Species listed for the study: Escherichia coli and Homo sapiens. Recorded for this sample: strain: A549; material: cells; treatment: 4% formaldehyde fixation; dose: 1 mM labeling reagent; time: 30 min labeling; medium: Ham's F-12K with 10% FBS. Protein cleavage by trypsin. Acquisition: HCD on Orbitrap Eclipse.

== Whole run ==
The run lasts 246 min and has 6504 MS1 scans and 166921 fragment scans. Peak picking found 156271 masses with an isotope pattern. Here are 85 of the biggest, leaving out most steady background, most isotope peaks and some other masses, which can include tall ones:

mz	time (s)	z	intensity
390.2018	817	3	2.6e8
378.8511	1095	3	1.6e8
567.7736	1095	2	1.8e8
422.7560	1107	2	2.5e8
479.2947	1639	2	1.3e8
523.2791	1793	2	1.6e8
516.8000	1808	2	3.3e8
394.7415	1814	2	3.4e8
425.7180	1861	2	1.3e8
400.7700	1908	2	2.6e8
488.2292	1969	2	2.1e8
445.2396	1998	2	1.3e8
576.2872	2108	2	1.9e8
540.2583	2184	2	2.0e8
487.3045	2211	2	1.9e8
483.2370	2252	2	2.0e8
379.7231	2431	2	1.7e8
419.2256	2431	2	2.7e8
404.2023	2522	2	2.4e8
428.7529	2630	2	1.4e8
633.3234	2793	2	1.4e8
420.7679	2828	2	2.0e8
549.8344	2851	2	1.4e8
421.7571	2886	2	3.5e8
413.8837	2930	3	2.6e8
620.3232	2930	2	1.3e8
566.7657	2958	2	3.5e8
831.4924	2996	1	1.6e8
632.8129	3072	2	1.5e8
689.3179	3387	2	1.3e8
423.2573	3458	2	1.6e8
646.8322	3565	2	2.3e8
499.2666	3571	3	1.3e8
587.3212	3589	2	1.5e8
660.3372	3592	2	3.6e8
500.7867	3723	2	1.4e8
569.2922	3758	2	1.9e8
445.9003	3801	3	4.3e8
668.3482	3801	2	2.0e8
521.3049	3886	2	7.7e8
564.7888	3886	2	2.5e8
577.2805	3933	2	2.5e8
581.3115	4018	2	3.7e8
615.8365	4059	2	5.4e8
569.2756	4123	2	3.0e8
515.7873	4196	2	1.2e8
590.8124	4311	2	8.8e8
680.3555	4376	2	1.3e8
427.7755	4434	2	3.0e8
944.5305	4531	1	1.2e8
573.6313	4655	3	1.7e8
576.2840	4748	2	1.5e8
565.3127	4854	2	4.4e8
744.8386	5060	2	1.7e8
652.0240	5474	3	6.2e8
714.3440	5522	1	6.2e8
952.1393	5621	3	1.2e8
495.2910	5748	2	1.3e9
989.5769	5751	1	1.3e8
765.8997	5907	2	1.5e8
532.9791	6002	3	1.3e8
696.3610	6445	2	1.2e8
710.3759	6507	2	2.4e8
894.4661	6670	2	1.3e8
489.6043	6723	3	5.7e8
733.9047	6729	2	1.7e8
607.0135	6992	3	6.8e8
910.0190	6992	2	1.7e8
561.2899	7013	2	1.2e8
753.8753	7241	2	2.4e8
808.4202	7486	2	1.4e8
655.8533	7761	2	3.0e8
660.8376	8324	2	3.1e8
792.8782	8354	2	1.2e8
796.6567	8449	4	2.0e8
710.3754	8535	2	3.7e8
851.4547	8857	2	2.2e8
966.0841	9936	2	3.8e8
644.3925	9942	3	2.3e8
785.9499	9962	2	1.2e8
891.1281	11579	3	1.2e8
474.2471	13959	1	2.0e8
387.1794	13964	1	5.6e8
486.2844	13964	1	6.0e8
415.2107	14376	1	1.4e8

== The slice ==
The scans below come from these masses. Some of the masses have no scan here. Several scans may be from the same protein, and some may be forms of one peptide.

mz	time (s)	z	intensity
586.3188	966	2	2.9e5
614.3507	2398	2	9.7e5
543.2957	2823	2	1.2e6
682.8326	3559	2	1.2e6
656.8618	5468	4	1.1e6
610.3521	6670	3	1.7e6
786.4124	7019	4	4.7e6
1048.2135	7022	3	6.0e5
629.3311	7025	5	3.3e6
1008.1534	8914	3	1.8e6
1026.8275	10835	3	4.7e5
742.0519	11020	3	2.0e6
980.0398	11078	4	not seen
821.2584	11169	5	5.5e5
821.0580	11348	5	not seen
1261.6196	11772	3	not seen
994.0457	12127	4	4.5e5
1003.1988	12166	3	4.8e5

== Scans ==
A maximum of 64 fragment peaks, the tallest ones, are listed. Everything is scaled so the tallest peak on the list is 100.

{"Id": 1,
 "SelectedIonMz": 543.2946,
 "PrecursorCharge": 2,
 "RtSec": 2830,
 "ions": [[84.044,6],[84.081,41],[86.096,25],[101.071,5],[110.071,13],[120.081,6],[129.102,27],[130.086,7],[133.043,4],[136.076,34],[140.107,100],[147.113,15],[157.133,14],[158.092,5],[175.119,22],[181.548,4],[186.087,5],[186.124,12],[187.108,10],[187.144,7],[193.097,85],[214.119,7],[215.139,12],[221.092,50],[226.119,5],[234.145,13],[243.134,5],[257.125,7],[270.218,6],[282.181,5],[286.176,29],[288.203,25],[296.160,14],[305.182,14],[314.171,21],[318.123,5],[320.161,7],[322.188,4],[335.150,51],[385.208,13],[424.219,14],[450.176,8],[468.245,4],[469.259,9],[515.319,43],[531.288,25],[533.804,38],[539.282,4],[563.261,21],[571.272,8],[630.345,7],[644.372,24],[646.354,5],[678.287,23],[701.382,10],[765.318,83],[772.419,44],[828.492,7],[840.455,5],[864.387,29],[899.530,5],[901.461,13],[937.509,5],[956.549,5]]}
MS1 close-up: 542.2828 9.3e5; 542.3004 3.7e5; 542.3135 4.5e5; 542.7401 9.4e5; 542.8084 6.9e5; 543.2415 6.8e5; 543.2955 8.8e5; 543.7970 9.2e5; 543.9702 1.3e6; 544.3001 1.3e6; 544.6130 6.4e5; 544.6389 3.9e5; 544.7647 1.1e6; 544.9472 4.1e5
Explained peaks:
immonium E-H2O	84.04
immonium K-NH3	84.08
immonium L/I	86.10
y1-H2O	129.10
y1-NH3	130.09
y1	147.11
a1	157.13
y2	234.15
int(PLA)	282.18
a2	286.18
b2-H2O	296.16
y3	305.18
b2	314.17
b3	385.21
y5	515.32
b5	571.27
y6	630.35
y7	701.38
y8	772.42
y9	901.46
Candidate: K(+56.03)EAADPLASK [probable]

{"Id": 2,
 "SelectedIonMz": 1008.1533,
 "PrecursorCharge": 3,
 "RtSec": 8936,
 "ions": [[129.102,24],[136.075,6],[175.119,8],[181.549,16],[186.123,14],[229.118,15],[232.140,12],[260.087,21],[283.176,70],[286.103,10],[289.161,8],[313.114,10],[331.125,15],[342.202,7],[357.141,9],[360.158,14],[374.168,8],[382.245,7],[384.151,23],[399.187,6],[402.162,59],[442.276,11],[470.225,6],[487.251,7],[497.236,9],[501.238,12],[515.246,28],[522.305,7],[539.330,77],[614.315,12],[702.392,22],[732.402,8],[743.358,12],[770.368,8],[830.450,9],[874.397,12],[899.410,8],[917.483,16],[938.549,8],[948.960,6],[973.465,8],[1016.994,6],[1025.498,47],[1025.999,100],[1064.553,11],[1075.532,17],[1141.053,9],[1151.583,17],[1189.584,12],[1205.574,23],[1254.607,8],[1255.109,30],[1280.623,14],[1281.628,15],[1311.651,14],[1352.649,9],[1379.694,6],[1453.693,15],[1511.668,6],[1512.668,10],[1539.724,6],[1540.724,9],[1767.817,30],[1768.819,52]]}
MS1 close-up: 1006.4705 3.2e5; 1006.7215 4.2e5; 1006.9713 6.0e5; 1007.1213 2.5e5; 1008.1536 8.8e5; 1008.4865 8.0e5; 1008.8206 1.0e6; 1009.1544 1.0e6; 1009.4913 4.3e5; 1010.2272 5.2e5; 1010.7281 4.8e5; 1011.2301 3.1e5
Explained peaks:
immonium Y	136.08
y1	175.12
int(GK)	186.12
int(VE)	229.12
y2	232.14
b3	260.09
int(PGK)	283.18
b4-H2O	313.11
b4	331.13
int(IVE)	342.20
int(VEM)	360.16
a5	374.17
int(VPGK)	382.25
b5-H2O	384.15
b5	402.16
y4	442.28
a6	487.25
b6-H2O	497.24
b6	515.25
y5-NH3	522.31
y5	539.33
b7	614.32
y6	702.39
b8	743.36
y13²⁺	770.37
y7	830.45
b9	874.40
y8	917.48
b10	973.47
y18²⁺	1025.50
y18²⁺ iso1	1026.00
y9	1064.55
y10	1151.58
y22²⁺	1254.61
y11	1280.62
y11 iso1	1281.63
y12	1379.69
y13	1539.72
y13 iso1	1540.72
y15	1767.82
y15 iso1	1768.82
Candidate: SGDAAIVEMVPGKPMC(+57.02)VESFSQYPPLGR [secure]

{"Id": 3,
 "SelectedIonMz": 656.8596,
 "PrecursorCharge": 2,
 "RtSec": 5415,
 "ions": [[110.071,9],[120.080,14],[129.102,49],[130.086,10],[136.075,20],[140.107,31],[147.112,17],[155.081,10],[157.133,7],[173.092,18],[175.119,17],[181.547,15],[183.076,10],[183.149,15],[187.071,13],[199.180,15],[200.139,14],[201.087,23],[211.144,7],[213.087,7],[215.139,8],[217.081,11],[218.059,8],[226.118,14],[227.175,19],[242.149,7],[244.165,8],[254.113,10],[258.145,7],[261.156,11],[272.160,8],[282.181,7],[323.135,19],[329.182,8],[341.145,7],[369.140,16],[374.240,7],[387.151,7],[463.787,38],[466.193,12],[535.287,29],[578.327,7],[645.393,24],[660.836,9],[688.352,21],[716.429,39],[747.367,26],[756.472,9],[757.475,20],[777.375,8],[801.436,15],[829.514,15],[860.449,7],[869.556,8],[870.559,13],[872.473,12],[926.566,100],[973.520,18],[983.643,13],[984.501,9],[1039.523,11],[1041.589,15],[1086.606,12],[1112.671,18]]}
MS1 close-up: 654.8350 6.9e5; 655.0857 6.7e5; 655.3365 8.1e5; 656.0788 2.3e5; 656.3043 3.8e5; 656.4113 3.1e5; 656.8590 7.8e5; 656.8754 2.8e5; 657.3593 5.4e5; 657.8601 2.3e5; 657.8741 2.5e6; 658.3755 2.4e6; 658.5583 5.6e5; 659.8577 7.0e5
Explained peaks:
y1-H2O	129.10
y1-NH3	130.09
y1	147.11
a2	173.09
b2-H2O	183.08
b2	201.09
b3-H2O	254.11
y2	261.16
int(LAS)	272.16
int(PLA)	282.18
b4-H2O	369.14
y3	374.24
b4	387.15
y8²⁺	463.79
b5-H2O	466.19
y5	645.39
y6	716.43
y7	829.51
y8	926.57
y9	1041.59
Candidate: EAADPLASK(+56.03)LNK [probable]

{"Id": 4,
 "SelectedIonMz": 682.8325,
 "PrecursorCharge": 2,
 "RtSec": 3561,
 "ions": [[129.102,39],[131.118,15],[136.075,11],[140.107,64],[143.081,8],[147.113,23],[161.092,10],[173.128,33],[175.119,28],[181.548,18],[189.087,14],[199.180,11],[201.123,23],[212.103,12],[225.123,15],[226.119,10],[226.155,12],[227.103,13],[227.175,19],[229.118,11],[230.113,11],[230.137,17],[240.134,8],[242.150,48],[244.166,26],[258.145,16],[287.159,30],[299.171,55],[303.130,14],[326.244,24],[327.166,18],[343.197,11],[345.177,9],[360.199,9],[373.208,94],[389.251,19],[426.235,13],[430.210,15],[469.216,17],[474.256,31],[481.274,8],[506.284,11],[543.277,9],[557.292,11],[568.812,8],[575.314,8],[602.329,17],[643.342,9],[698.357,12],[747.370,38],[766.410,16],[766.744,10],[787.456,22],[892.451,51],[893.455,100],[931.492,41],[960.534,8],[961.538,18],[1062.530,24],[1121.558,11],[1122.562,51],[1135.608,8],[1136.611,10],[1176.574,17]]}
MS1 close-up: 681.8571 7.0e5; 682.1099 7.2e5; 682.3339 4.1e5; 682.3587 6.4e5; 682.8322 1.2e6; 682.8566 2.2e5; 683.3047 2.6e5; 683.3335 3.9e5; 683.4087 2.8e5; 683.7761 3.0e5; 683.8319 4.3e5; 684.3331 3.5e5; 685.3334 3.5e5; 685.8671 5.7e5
Explained peaks:
y1-H2O	129.10
y1	147.11
a2	161.09
b2	189.09
y2-H2O	258.15
b3	303.13
y3	373.21
int(NMK(+56.03))	430.21
y4	474.26
y6	747.37
y7	931.49
y8	1062.53
y9	1176.57
Candidate: STNMK(+56.03)C(+57.02)LTPEK [probable]

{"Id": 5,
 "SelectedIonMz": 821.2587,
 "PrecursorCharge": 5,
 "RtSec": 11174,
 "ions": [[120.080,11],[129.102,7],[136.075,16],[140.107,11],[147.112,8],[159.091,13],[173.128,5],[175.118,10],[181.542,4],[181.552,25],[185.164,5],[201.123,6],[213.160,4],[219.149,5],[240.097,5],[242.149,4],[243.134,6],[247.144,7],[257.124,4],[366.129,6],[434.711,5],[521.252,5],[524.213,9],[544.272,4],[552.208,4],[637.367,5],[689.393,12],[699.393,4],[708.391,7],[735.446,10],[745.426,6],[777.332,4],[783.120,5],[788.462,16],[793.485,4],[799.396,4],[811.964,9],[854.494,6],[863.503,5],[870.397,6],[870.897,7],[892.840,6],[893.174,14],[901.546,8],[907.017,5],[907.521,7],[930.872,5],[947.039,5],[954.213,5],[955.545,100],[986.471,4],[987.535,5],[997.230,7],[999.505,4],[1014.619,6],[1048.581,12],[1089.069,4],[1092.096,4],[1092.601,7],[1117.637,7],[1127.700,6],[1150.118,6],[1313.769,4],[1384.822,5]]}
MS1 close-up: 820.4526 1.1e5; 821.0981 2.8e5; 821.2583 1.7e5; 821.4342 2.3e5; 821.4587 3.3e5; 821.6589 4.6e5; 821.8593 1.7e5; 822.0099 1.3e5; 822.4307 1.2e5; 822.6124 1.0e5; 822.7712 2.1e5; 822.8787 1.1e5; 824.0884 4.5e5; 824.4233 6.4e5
Explained peaks:
y1-H2O	129.10
immonium Y	136.08
y1	147.11
b9-H2O²⁺	434.71
y12²⁺	735.45
y19³⁺	745.43
y20³⁺	783.12
b8	799.40
y22³⁺	854.49
y23³⁺	892.84
y23³⁺ iso1	893.17
y25³⁺	954.21
y26³⁺	997.23
b10	999.51
y19²⁺	1117.64
Candidate: K(+56.03)EGNASGVSLLEALDTILPPTRPTDKPLRLPLQDVYK selected as M+1 [uncertain]

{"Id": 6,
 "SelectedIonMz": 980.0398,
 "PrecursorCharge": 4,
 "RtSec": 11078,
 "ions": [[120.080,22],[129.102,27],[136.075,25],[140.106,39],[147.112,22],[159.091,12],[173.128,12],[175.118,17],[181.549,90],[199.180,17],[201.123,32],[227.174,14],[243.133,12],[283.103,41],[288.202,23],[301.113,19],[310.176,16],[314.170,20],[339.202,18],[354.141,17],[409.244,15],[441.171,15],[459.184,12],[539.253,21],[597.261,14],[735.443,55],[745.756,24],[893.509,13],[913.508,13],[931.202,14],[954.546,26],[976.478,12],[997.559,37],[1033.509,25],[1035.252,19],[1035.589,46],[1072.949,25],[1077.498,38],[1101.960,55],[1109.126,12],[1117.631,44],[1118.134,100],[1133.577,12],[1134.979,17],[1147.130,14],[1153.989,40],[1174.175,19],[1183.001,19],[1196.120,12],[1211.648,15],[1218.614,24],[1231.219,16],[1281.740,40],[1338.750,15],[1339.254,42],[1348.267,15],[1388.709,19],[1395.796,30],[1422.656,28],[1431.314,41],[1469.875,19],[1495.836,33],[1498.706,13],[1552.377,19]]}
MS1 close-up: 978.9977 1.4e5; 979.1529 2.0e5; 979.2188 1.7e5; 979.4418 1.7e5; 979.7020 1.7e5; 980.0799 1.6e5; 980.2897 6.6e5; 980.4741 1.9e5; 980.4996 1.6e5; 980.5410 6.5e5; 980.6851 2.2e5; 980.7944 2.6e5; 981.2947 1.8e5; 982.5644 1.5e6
Explained peaks:
y1-H2O	129.10
immonium Y	136.08
y1	147.11
b3-H2O	283.10
b3	301.11
y2	310.18
int(LEA)	314.17
int(PLQ)	339.20
b4-H2O	354.14
y3	409.24
b5-H2O	441.17
b5	459.18
b7-H2O	597.26
y12²⁺	735.44
y19-NH3²⁺	1109.13
y19²⁺	1117.63
y19²⁺ iso1	1118.13
y20²⁺	1174.18
y23²⁺	1338.75
y23²⁺ iso1	1339.25
y12	1469.88
Candidate: EGNASGVSLLEALDTILPPTRPTDKPLRLPLQDVYK [probable]

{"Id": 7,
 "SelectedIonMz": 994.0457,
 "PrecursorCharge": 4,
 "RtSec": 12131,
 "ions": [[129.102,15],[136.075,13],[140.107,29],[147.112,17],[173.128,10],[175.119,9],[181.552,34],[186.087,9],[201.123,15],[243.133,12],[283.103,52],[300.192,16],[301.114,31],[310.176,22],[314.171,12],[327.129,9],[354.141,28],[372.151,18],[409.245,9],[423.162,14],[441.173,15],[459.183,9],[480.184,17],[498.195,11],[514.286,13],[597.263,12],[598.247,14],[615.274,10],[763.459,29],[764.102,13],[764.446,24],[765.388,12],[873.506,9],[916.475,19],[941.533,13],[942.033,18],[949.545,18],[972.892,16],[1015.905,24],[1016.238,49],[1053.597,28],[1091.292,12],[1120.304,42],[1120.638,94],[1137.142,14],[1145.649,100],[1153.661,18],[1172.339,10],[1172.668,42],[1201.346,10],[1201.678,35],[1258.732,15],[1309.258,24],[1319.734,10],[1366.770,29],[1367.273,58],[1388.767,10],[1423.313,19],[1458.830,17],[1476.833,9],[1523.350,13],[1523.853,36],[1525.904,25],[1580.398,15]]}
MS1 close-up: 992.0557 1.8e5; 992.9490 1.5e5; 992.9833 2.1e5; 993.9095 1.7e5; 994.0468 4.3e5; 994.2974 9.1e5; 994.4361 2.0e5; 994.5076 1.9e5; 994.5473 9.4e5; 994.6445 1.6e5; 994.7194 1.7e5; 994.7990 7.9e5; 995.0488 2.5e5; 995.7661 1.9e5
Explained peaks:
y1-H2O	129.10
immonium Y	136.08
y1	147.11
int(SL-CO)	173.13
int(NA)	186.09
int(SL)	201.12
int(LE)	243.13
b3-H2O	283.10
int(VSL)	300.19
b3	301.11
y2	310.18
int(LEA)	314.17
b4-H2O	354.14
b4	372.15
y3	409.25
b5-H2O	441.17
b5	459.18
b6-H2O	498.20
b7-H2O	597.26
b7-NH3	598.25
b7	615.27
y12²⁺	763.46
y19³⁺	764.10
y25³⁺	972.89
y26³⁺	1015.91
y26³⁺ iso1	1016.24
y27³⁺	1053.60
y28³⁺	1091.29
y29³⁺	1120.30
y29³⁺ iso1	1120.64
y19-NH3²⁺	1137.14
y19²⁺	1145.65
y31³⁺	1172.34
y31³⁺ iso1	1172.67
y32³⁺	1201.35
y32³⁺ iso1	1201.68
y21²⁺	1258.73
y22²⁺	1309.26
y23²⁺	1366.77
y23²⁺ iso1	1367.27
y24²⁺	1423.31
y25²⁺	1458.83
y26²⁺	1523.35
y26²⁺ iso1	1523.85
y12	1525.90
Candidate: EGNASGVSLLEALDTILPPTRPTDK(+56.03)PLRLPLQDVYK [uncertain]

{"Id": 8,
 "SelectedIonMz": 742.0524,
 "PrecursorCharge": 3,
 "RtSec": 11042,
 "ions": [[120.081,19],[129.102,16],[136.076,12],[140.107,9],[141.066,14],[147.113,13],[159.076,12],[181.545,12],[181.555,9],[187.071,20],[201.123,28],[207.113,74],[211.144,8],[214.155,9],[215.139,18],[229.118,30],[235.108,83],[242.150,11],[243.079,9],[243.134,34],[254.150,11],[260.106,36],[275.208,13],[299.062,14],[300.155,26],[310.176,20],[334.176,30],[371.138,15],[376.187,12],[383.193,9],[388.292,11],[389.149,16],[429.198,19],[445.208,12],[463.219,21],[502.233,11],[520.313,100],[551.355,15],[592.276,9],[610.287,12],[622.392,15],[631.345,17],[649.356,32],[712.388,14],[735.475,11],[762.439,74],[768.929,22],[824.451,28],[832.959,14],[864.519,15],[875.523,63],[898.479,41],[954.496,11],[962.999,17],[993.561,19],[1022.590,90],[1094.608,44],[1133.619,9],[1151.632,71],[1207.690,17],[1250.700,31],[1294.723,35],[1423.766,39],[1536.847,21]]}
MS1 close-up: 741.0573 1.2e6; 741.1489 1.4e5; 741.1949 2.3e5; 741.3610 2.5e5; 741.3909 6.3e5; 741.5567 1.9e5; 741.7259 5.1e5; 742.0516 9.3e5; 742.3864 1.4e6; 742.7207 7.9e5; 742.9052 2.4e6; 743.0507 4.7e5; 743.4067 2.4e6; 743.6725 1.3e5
Explained peaks:
y1-H2O	129.10
immonium Y	136.08
y1	147.11
a2	159.08
b2	187.07
y2	275.21
b3	300.16
int(EMQ-H2O)	371.14
y3	388.29
int(EMQ)	389.15
b4	429.20
int(LEMQ)	502.23
y4	551.36
y5	622.39
y12²⁺	712.39
y6	735.48
y13²⁺	768.93
y14-NH3²⁺	824.45
y14²⁺	832.96
y7	864.52
y15²⁺	898.48
y16-NH3²⁺	954.50
y16²⁺	963.00
y8	993.56
y9	1094.61
y10	1207.69
y11	1294.72
y12	1423.77
y13	1536.85
Candidate: ADLEMQIESLTEELAYLKK [secure]

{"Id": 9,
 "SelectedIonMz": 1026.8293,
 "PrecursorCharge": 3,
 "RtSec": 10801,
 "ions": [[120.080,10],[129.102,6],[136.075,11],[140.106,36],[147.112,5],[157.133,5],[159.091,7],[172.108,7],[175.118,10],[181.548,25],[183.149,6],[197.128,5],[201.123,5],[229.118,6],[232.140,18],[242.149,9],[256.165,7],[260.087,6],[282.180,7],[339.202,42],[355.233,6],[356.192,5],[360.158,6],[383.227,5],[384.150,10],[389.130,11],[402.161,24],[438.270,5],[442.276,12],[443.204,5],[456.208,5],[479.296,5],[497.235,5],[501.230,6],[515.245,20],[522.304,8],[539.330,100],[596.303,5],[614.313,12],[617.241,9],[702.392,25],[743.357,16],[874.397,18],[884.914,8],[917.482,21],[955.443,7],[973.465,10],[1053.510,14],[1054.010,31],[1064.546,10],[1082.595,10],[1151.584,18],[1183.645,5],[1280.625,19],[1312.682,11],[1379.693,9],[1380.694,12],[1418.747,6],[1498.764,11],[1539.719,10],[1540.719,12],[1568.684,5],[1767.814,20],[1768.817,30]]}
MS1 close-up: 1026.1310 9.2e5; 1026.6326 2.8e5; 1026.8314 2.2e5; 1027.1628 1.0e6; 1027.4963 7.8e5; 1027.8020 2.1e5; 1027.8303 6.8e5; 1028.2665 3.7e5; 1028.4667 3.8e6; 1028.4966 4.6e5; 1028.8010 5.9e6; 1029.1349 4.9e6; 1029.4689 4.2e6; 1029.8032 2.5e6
Against scan 2, the neutral mass is about 56.03 Da heavier. The peaks in common include that scan's y6, y8, y9, y10, y11, y12, y13 and y15. Shifted by that mass, divided by the ion's charge: scan 2's y18²⁺ to 1053.51.
Explained peaks:
immonium F	120.08
immonium Y	136.08
y1	175.12
int(VP)	197.13
int(VE-CO)	201.12
int(VE)	229.12
y2	232.14
int(GK(+56.03))	242.15
int(AAI)	256.17
b3	260.09
int(K(+56.03)P)	282.18
int(PGK(+56.03))	339.20
int(AAIV)	355.23
int(VEM)	360.16
b5-H2O	384.15
int(PMC(+57.02))	389.13
b5	402.16
int(VPGK(+56.03))	438.27
y4	442.28
b6-H2O	497.24
b6	515.25
y5-NH3	522.30
y5	539.33
b7-H2O	596.30
b7	614.31
int(PMC(+57.02)VE)	617.24
y6	702.39
b8	743.36
b9	874.40
y8	917.48
b10	973.47
y18²⁺	1053.51
y18²⁺ iso1	1054.01
y9	1064.55
y10	1151.58
y11	1280.63
y12	1379.69
y12 iso1	1380.69
y13	1539.72
y13 iso1	1540.72
y15	1767.81
y15 iso1	1768.82
Candidate: SGDAAIVEMVPGK(+56.03)PMC(+57.02)VESFSQYPPLGR [probable]

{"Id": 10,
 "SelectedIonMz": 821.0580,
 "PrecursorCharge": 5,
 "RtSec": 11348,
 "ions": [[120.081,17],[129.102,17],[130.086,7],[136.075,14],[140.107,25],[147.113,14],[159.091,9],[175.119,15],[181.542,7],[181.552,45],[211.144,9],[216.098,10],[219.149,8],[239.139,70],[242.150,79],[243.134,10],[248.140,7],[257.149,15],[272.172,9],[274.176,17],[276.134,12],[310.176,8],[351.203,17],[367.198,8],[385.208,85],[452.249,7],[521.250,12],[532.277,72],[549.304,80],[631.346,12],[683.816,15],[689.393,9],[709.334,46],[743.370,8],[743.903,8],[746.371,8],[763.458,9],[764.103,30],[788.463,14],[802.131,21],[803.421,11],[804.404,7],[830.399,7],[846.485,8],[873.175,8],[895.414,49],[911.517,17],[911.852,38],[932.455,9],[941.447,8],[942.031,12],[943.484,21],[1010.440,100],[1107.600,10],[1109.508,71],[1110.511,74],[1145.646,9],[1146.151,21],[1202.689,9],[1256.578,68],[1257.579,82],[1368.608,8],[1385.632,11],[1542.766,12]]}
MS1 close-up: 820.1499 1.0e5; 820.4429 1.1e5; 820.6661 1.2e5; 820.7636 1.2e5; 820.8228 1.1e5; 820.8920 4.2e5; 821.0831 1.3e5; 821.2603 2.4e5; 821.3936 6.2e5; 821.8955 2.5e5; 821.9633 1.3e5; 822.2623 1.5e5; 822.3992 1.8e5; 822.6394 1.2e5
Explained peaks: no ion series assigned
Candidate: no confident match

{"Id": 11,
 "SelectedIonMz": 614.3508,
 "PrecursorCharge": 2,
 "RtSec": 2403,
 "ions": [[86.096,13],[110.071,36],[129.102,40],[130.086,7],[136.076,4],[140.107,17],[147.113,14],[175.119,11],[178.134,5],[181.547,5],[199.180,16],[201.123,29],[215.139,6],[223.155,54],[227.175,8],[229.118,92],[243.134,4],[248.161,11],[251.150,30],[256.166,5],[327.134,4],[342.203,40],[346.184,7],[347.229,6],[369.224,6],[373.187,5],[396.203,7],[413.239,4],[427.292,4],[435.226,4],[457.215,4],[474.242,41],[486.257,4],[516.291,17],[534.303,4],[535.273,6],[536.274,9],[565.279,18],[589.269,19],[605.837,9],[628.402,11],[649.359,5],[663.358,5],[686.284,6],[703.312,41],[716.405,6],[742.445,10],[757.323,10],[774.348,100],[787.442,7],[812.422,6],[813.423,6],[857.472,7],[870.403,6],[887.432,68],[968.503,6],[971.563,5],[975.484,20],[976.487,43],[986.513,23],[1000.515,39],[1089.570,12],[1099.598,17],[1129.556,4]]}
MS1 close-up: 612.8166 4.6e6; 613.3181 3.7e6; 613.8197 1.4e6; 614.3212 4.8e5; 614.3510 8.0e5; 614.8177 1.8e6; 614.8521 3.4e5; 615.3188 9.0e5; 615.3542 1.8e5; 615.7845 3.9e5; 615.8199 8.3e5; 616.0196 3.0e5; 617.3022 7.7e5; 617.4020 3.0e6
Explained peaks:
immonium L/I	86.10
y1-H2O	129.10
y1-NH3	130.09
y1	147.11
y3	347.23
b4	486.26
precursor-NH3²⁺	605.84
y5	628.40
y6	742.45
y7	857.47
b8	968.50
y8	986.51
y9	1099.60
Candidate: KLEDNPK(+56.03)SLK [uncertain]

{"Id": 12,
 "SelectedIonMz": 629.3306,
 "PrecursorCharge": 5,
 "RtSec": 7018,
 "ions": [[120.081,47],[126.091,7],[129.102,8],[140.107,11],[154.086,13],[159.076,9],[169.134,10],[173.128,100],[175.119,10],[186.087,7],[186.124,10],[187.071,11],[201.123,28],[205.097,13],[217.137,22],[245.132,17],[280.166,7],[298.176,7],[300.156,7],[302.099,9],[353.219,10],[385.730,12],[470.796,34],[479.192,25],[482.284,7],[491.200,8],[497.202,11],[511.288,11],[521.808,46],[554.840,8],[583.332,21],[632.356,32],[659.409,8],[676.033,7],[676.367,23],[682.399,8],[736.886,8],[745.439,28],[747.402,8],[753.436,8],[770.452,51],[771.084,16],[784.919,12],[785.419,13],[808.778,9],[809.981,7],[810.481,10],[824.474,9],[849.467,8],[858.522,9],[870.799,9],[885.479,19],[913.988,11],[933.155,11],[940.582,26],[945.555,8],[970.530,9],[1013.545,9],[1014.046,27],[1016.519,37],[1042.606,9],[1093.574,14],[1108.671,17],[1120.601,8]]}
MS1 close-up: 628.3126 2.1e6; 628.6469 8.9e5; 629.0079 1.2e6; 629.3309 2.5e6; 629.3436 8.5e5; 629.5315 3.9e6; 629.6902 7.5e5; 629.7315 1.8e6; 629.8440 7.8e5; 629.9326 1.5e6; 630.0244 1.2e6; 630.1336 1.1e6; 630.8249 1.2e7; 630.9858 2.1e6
Explained peaks:
immonium F	120.08
a2	173.13
y1	175.12
b2	201.12
int(DAL)	300.16
int(GED)	302.10
y4	482.28
y5	583.33
y19³⁺	676.03
y6	682.40
y7	753.44
y15²⁺	784.92
y15²⁺ iso1	785.42
y8	824.47
y19²⁺	1013.55
b19-H2O²⁺	1016.52
y11	1093.57
Candidate: SIFGEDALANVSIEKPIHQGPDAAVTGHIR [probable]

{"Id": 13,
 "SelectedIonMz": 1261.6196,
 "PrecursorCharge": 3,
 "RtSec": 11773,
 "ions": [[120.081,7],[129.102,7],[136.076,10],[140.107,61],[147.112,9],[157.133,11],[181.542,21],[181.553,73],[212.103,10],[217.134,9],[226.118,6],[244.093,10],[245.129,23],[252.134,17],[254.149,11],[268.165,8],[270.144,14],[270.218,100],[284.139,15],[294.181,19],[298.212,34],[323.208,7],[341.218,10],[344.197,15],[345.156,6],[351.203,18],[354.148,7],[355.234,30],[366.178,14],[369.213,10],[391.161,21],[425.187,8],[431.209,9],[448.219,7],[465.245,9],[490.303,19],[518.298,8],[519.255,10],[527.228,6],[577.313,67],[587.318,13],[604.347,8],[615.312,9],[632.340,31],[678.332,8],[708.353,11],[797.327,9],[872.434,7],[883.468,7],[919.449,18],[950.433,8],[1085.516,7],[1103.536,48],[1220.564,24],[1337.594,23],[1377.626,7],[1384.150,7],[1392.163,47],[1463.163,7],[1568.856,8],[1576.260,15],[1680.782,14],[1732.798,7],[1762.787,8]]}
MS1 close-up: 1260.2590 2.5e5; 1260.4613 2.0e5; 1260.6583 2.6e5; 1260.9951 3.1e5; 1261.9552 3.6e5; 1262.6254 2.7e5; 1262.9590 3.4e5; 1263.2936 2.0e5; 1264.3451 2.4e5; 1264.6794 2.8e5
Explained peaks:
immonium F	120.08
y1-H2O	129.10
immonium Y	136.08
y1	147.11
a1	157.13
int(NP)	212.10
int(PF-CO)	217.13
int(PF)	245.13
int(PAT-H2O)	252.13
int(PAT)	270.14
a2	270.22
int(PW)	284.14
y2	294.18
b2	298.21
int(VPF)	344.20
b3	355.23
int(PATV)	369.21
int(PWF)	431.21
int(IGYN)	448.22
a4	490.30
b4	518.30
int(PSPNM)	527.23
y4	577.31
a5	604.35
b5-NH3	615.31
b5	632.34
int(PISGWH)	678.33
y5	708.35
b8-H2O	883.47
y7	919.45
y16²⁺	950.43
y9-H2O	1085.52
y9	1103.54
y21²⁺	1220.56
y24²⁺	1392.16
y28²⁺	1576.26
y15	1762.79
Candidate: K(+56.03)IGYNPATVPFVPISGWHGDNMLEPSPNMPWFK [uncertain]

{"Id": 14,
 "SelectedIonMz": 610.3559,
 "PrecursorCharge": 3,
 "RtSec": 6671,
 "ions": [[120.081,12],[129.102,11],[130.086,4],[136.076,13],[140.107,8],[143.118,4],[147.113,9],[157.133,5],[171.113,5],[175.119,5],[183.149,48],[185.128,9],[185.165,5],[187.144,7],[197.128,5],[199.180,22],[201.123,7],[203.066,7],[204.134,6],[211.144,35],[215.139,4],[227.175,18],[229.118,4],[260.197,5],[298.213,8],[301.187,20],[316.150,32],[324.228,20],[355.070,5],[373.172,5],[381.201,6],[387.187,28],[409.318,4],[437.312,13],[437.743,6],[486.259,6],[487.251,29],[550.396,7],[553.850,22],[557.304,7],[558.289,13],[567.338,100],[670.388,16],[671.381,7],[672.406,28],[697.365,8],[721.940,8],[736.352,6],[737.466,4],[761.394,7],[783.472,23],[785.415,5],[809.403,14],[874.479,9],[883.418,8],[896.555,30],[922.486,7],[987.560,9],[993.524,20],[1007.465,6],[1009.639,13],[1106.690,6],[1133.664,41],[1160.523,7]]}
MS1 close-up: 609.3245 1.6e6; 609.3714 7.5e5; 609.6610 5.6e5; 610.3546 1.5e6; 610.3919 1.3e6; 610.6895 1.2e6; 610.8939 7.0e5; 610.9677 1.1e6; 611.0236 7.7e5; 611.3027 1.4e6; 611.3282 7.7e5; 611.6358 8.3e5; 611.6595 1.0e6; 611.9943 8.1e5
Explained peaks:
y1-H2O	129.10
y1-NH3	130.09
y1	147.11
y3²⁺	187.14
b2	203.07
y2	260.20
b3	316.15
b4	387.19
b5	486.26
y9²⁺	567.34
y11²⁺	672.41
y12²⁺	721.94
y6	737.47
int(PK(+56.03)DHQV)	761.39
y9	1133.66
Candidate: SDIAVPIPK(+56.03)DHQVLIK [probable]

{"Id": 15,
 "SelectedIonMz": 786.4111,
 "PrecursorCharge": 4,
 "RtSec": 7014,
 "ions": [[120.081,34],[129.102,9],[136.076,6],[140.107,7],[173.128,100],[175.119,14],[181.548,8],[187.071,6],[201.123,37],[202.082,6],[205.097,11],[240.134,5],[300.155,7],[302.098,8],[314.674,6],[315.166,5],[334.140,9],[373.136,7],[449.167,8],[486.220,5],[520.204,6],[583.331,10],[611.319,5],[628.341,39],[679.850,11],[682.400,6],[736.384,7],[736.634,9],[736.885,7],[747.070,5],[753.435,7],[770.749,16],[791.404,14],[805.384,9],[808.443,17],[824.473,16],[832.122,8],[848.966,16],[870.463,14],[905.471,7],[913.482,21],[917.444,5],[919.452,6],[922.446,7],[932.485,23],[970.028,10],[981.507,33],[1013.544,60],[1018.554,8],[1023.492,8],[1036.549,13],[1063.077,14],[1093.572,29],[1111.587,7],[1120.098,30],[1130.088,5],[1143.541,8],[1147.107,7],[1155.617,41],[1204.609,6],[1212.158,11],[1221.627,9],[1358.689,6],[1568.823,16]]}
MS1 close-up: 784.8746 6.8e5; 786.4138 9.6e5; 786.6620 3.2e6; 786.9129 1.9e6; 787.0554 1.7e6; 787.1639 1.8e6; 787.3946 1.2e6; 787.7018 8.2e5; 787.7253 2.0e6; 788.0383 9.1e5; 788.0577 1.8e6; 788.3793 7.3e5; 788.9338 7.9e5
Same neutral mass as scan 12, in a different charge state and at about the same time. Shared peaks include scan 12's b2, y1, y5, y6, y7, y8, y11 and y19²⁺.
Explained peaks:
immonium F	120.08
a2	173.13
y1	175.12
int(GE)	187.07
b2	201.12
int(FG)	205.10
int(DAL)	300.16
int(GED)	302.10
int(FGE)	334.14
int(GEDA)	373.14
int(FGED)	449.17
y5	583.33
y12²⁺	611.32
y13²⁺	679.85
y6	682.40
y14²⁺	736.38
y14²⁺ iso1	736.89
y21³⁺	747.07
y7	753.44
y22³⁺	770.75
y23³⁺	808.44
y8	824.47
y24³⁺	832.12
y16²⁺	848.97
y25³⁺	870.46
y17²⁺	913.48
y27³⁺	932.49
y18²⁺	970.03
y28³⁺	981.51
y19²⁺	1013.54
y10	1036.55
y20²⁺	1063.08
y11	1093.57
y21-NH3²⁺	1111.59
y21²⁺	1120.10
y22-NH3²⁺	1147.11
y22²⁺	1155.62
y12-NH3	1204.61
y23²⁺	1212.16
y12	1221.63
y13	1358.69
y15	1568.82
Candidate: SIFGEDALANVSIEKPIHQGPDAAVTGHIR [secure]

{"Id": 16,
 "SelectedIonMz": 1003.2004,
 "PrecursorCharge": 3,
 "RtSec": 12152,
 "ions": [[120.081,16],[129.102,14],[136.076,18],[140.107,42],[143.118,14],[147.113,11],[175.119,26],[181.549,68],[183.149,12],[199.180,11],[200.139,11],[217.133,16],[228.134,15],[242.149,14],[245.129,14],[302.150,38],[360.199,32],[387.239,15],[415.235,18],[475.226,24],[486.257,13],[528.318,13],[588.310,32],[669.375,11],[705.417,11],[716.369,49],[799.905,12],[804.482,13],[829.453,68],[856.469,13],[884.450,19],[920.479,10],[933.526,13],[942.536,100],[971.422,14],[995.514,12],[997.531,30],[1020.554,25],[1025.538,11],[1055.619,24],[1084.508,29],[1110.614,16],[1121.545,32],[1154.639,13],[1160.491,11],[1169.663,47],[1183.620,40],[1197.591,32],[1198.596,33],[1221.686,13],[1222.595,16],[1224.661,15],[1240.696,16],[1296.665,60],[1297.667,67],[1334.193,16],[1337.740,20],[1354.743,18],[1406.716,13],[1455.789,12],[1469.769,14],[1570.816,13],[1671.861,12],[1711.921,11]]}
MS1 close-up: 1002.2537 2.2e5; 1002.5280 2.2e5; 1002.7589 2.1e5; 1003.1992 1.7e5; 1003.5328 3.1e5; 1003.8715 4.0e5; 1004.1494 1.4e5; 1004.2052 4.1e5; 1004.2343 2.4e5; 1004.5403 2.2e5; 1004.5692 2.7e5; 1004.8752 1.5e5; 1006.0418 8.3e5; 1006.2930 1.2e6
Explained peaks:
y1	175.12
y3	360.20
y4	475.23
y9²⁺	528.32
y5	588.31
y6	716.37
y7	829.45
y8	942.54
precursor-NH3³⁺	997.53
y9	1055.62
y10	1169.66
y11	1240.70
y12	1354.74
y13	1469.77
y14	1570.82
y15	1671.86
Candidate: IDDLK(+56.03)NQILNLTTDNANILLQIDNAR [probable]

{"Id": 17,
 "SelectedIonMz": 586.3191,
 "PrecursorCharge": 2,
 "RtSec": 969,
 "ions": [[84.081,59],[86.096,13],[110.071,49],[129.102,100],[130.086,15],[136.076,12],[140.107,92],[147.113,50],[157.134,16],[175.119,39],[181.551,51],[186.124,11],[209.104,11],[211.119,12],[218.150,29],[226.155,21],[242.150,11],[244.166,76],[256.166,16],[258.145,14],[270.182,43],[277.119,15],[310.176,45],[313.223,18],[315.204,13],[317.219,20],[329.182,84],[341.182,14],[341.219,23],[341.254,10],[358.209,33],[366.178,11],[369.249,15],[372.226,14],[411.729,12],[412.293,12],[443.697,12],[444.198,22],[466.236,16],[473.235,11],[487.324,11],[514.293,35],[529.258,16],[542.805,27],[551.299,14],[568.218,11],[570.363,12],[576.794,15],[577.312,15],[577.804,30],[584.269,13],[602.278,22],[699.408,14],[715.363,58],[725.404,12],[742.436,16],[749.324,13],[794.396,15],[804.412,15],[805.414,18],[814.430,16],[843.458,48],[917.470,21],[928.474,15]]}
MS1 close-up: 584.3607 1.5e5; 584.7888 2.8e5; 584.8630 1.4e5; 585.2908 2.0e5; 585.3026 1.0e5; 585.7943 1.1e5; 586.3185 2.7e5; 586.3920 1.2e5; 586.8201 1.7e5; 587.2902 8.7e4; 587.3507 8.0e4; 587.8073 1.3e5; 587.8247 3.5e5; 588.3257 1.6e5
Explained peaks:
immonium K-NH3	84.08
immonium L/I	86.10
y1-H2O	129.10
y1-NH3	130.09
y1	147.11
y2-H2O	226.16
y2	244.17
b3	329.18
y3-NH3	341.18
y3	358.21
y4	473.24
y8²⁺	514.29
y9²⁺	542.81
b5	570.36
precursor-H2O²⁺	577.31
precursor-NH3²⁺	577.80
y5-H2O	584.27
y5	602.28
b6	699.41
y6	715.36
b7	814.43
y7	843.46
b8	928.47
Candidate: SGK(+56.03)KLEDNPK [probable]

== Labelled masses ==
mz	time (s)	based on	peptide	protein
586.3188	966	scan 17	SGK(+56.03)KLEDNPK	EEF1A2
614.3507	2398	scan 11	KLEDNPK(+56.03)SLK (only a guess)	EEF1A2, if the peptide is right
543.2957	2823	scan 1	K(+56.03)EAADPLASK	COPB1
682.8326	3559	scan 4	STNMK(+56.03)C(+57.02)LTPEK	COPB1
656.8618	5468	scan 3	EAADPLASK(+56.03)LNK	COPB1
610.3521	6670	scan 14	SDIAVPIPK(+56.03)DHQVLIK	CRYZ
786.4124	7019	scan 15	SIFGEDALANVSIEKPIHQGPDAAVTGHIR	COPB1
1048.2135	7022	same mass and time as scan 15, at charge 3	SIFGEDALANVSIEKPIHQGPDAAVTGHIR	COPB1
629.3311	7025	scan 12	SIFGEDALANVSIEKPIHQGPDAAVTGHIR	COPB1
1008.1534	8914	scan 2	SGDAAIVEMVPGKPMC(+57.02)VESFSQYPPLGR	EEF1A2
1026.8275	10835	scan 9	SGDAAIVEMVPGK(+56.03)PMC(+57.02)VESFSQYPPLGR	EEF1A2
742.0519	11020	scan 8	ADLEMQIESLTEELAYLKK	KRT10 (or a close relative), a contaminant
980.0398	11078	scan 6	EGNASGVSLLEALDTILPPTRPTDKPLRLPLQDVYK	EEF1A2
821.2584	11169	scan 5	K(+56.03)EGNASGVSLLEALDTILPPTRPTDKPLRLPLQDVYK selected as M+1 (only a guess)	EEF1A2, if the peptide is right
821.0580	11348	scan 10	unknown	-
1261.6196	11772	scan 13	K(+56.03)IGYNPATVPFVPISGWHGDNMLEPSPNMPWFK (only a guess)	EEF1A2, if the peptide is right
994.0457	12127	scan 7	EGNASGVSLLEALDTILPPTRPTDK(+56.03)PLRLPLQDVYK (only a guess)	EEF1A2, if the peptide is right
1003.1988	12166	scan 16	IDDLK(+56.03)NQILNLTTDNANILLQIDNAR	KRT10 (or a close relative), a contaminant

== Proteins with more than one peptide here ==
- Scans 1, 3, 4, 12 and 15: 4 peptides of Coatomer subunit beta (COPB1, P53618). These scans cover residues 703-715, 872-882 and 899-928 of its 953 residues.
- Scans 2, 6, 9 and 17: 3 peptides of Elongation factor 1-alpha 2 (EEF1A2, Q05639). These scans cover residues 220-255, 383-392 and 396-423 of its 463 residues. Scans 5, 7, 11 and 13 may belong here too.
- Scans 8 and 16: 2 peptides of Keratin, type I cytoskeletal 10 (KRT10, P13645), a common contaminant. These scans cover residues 203-228 and 267-285 of its 584 residues.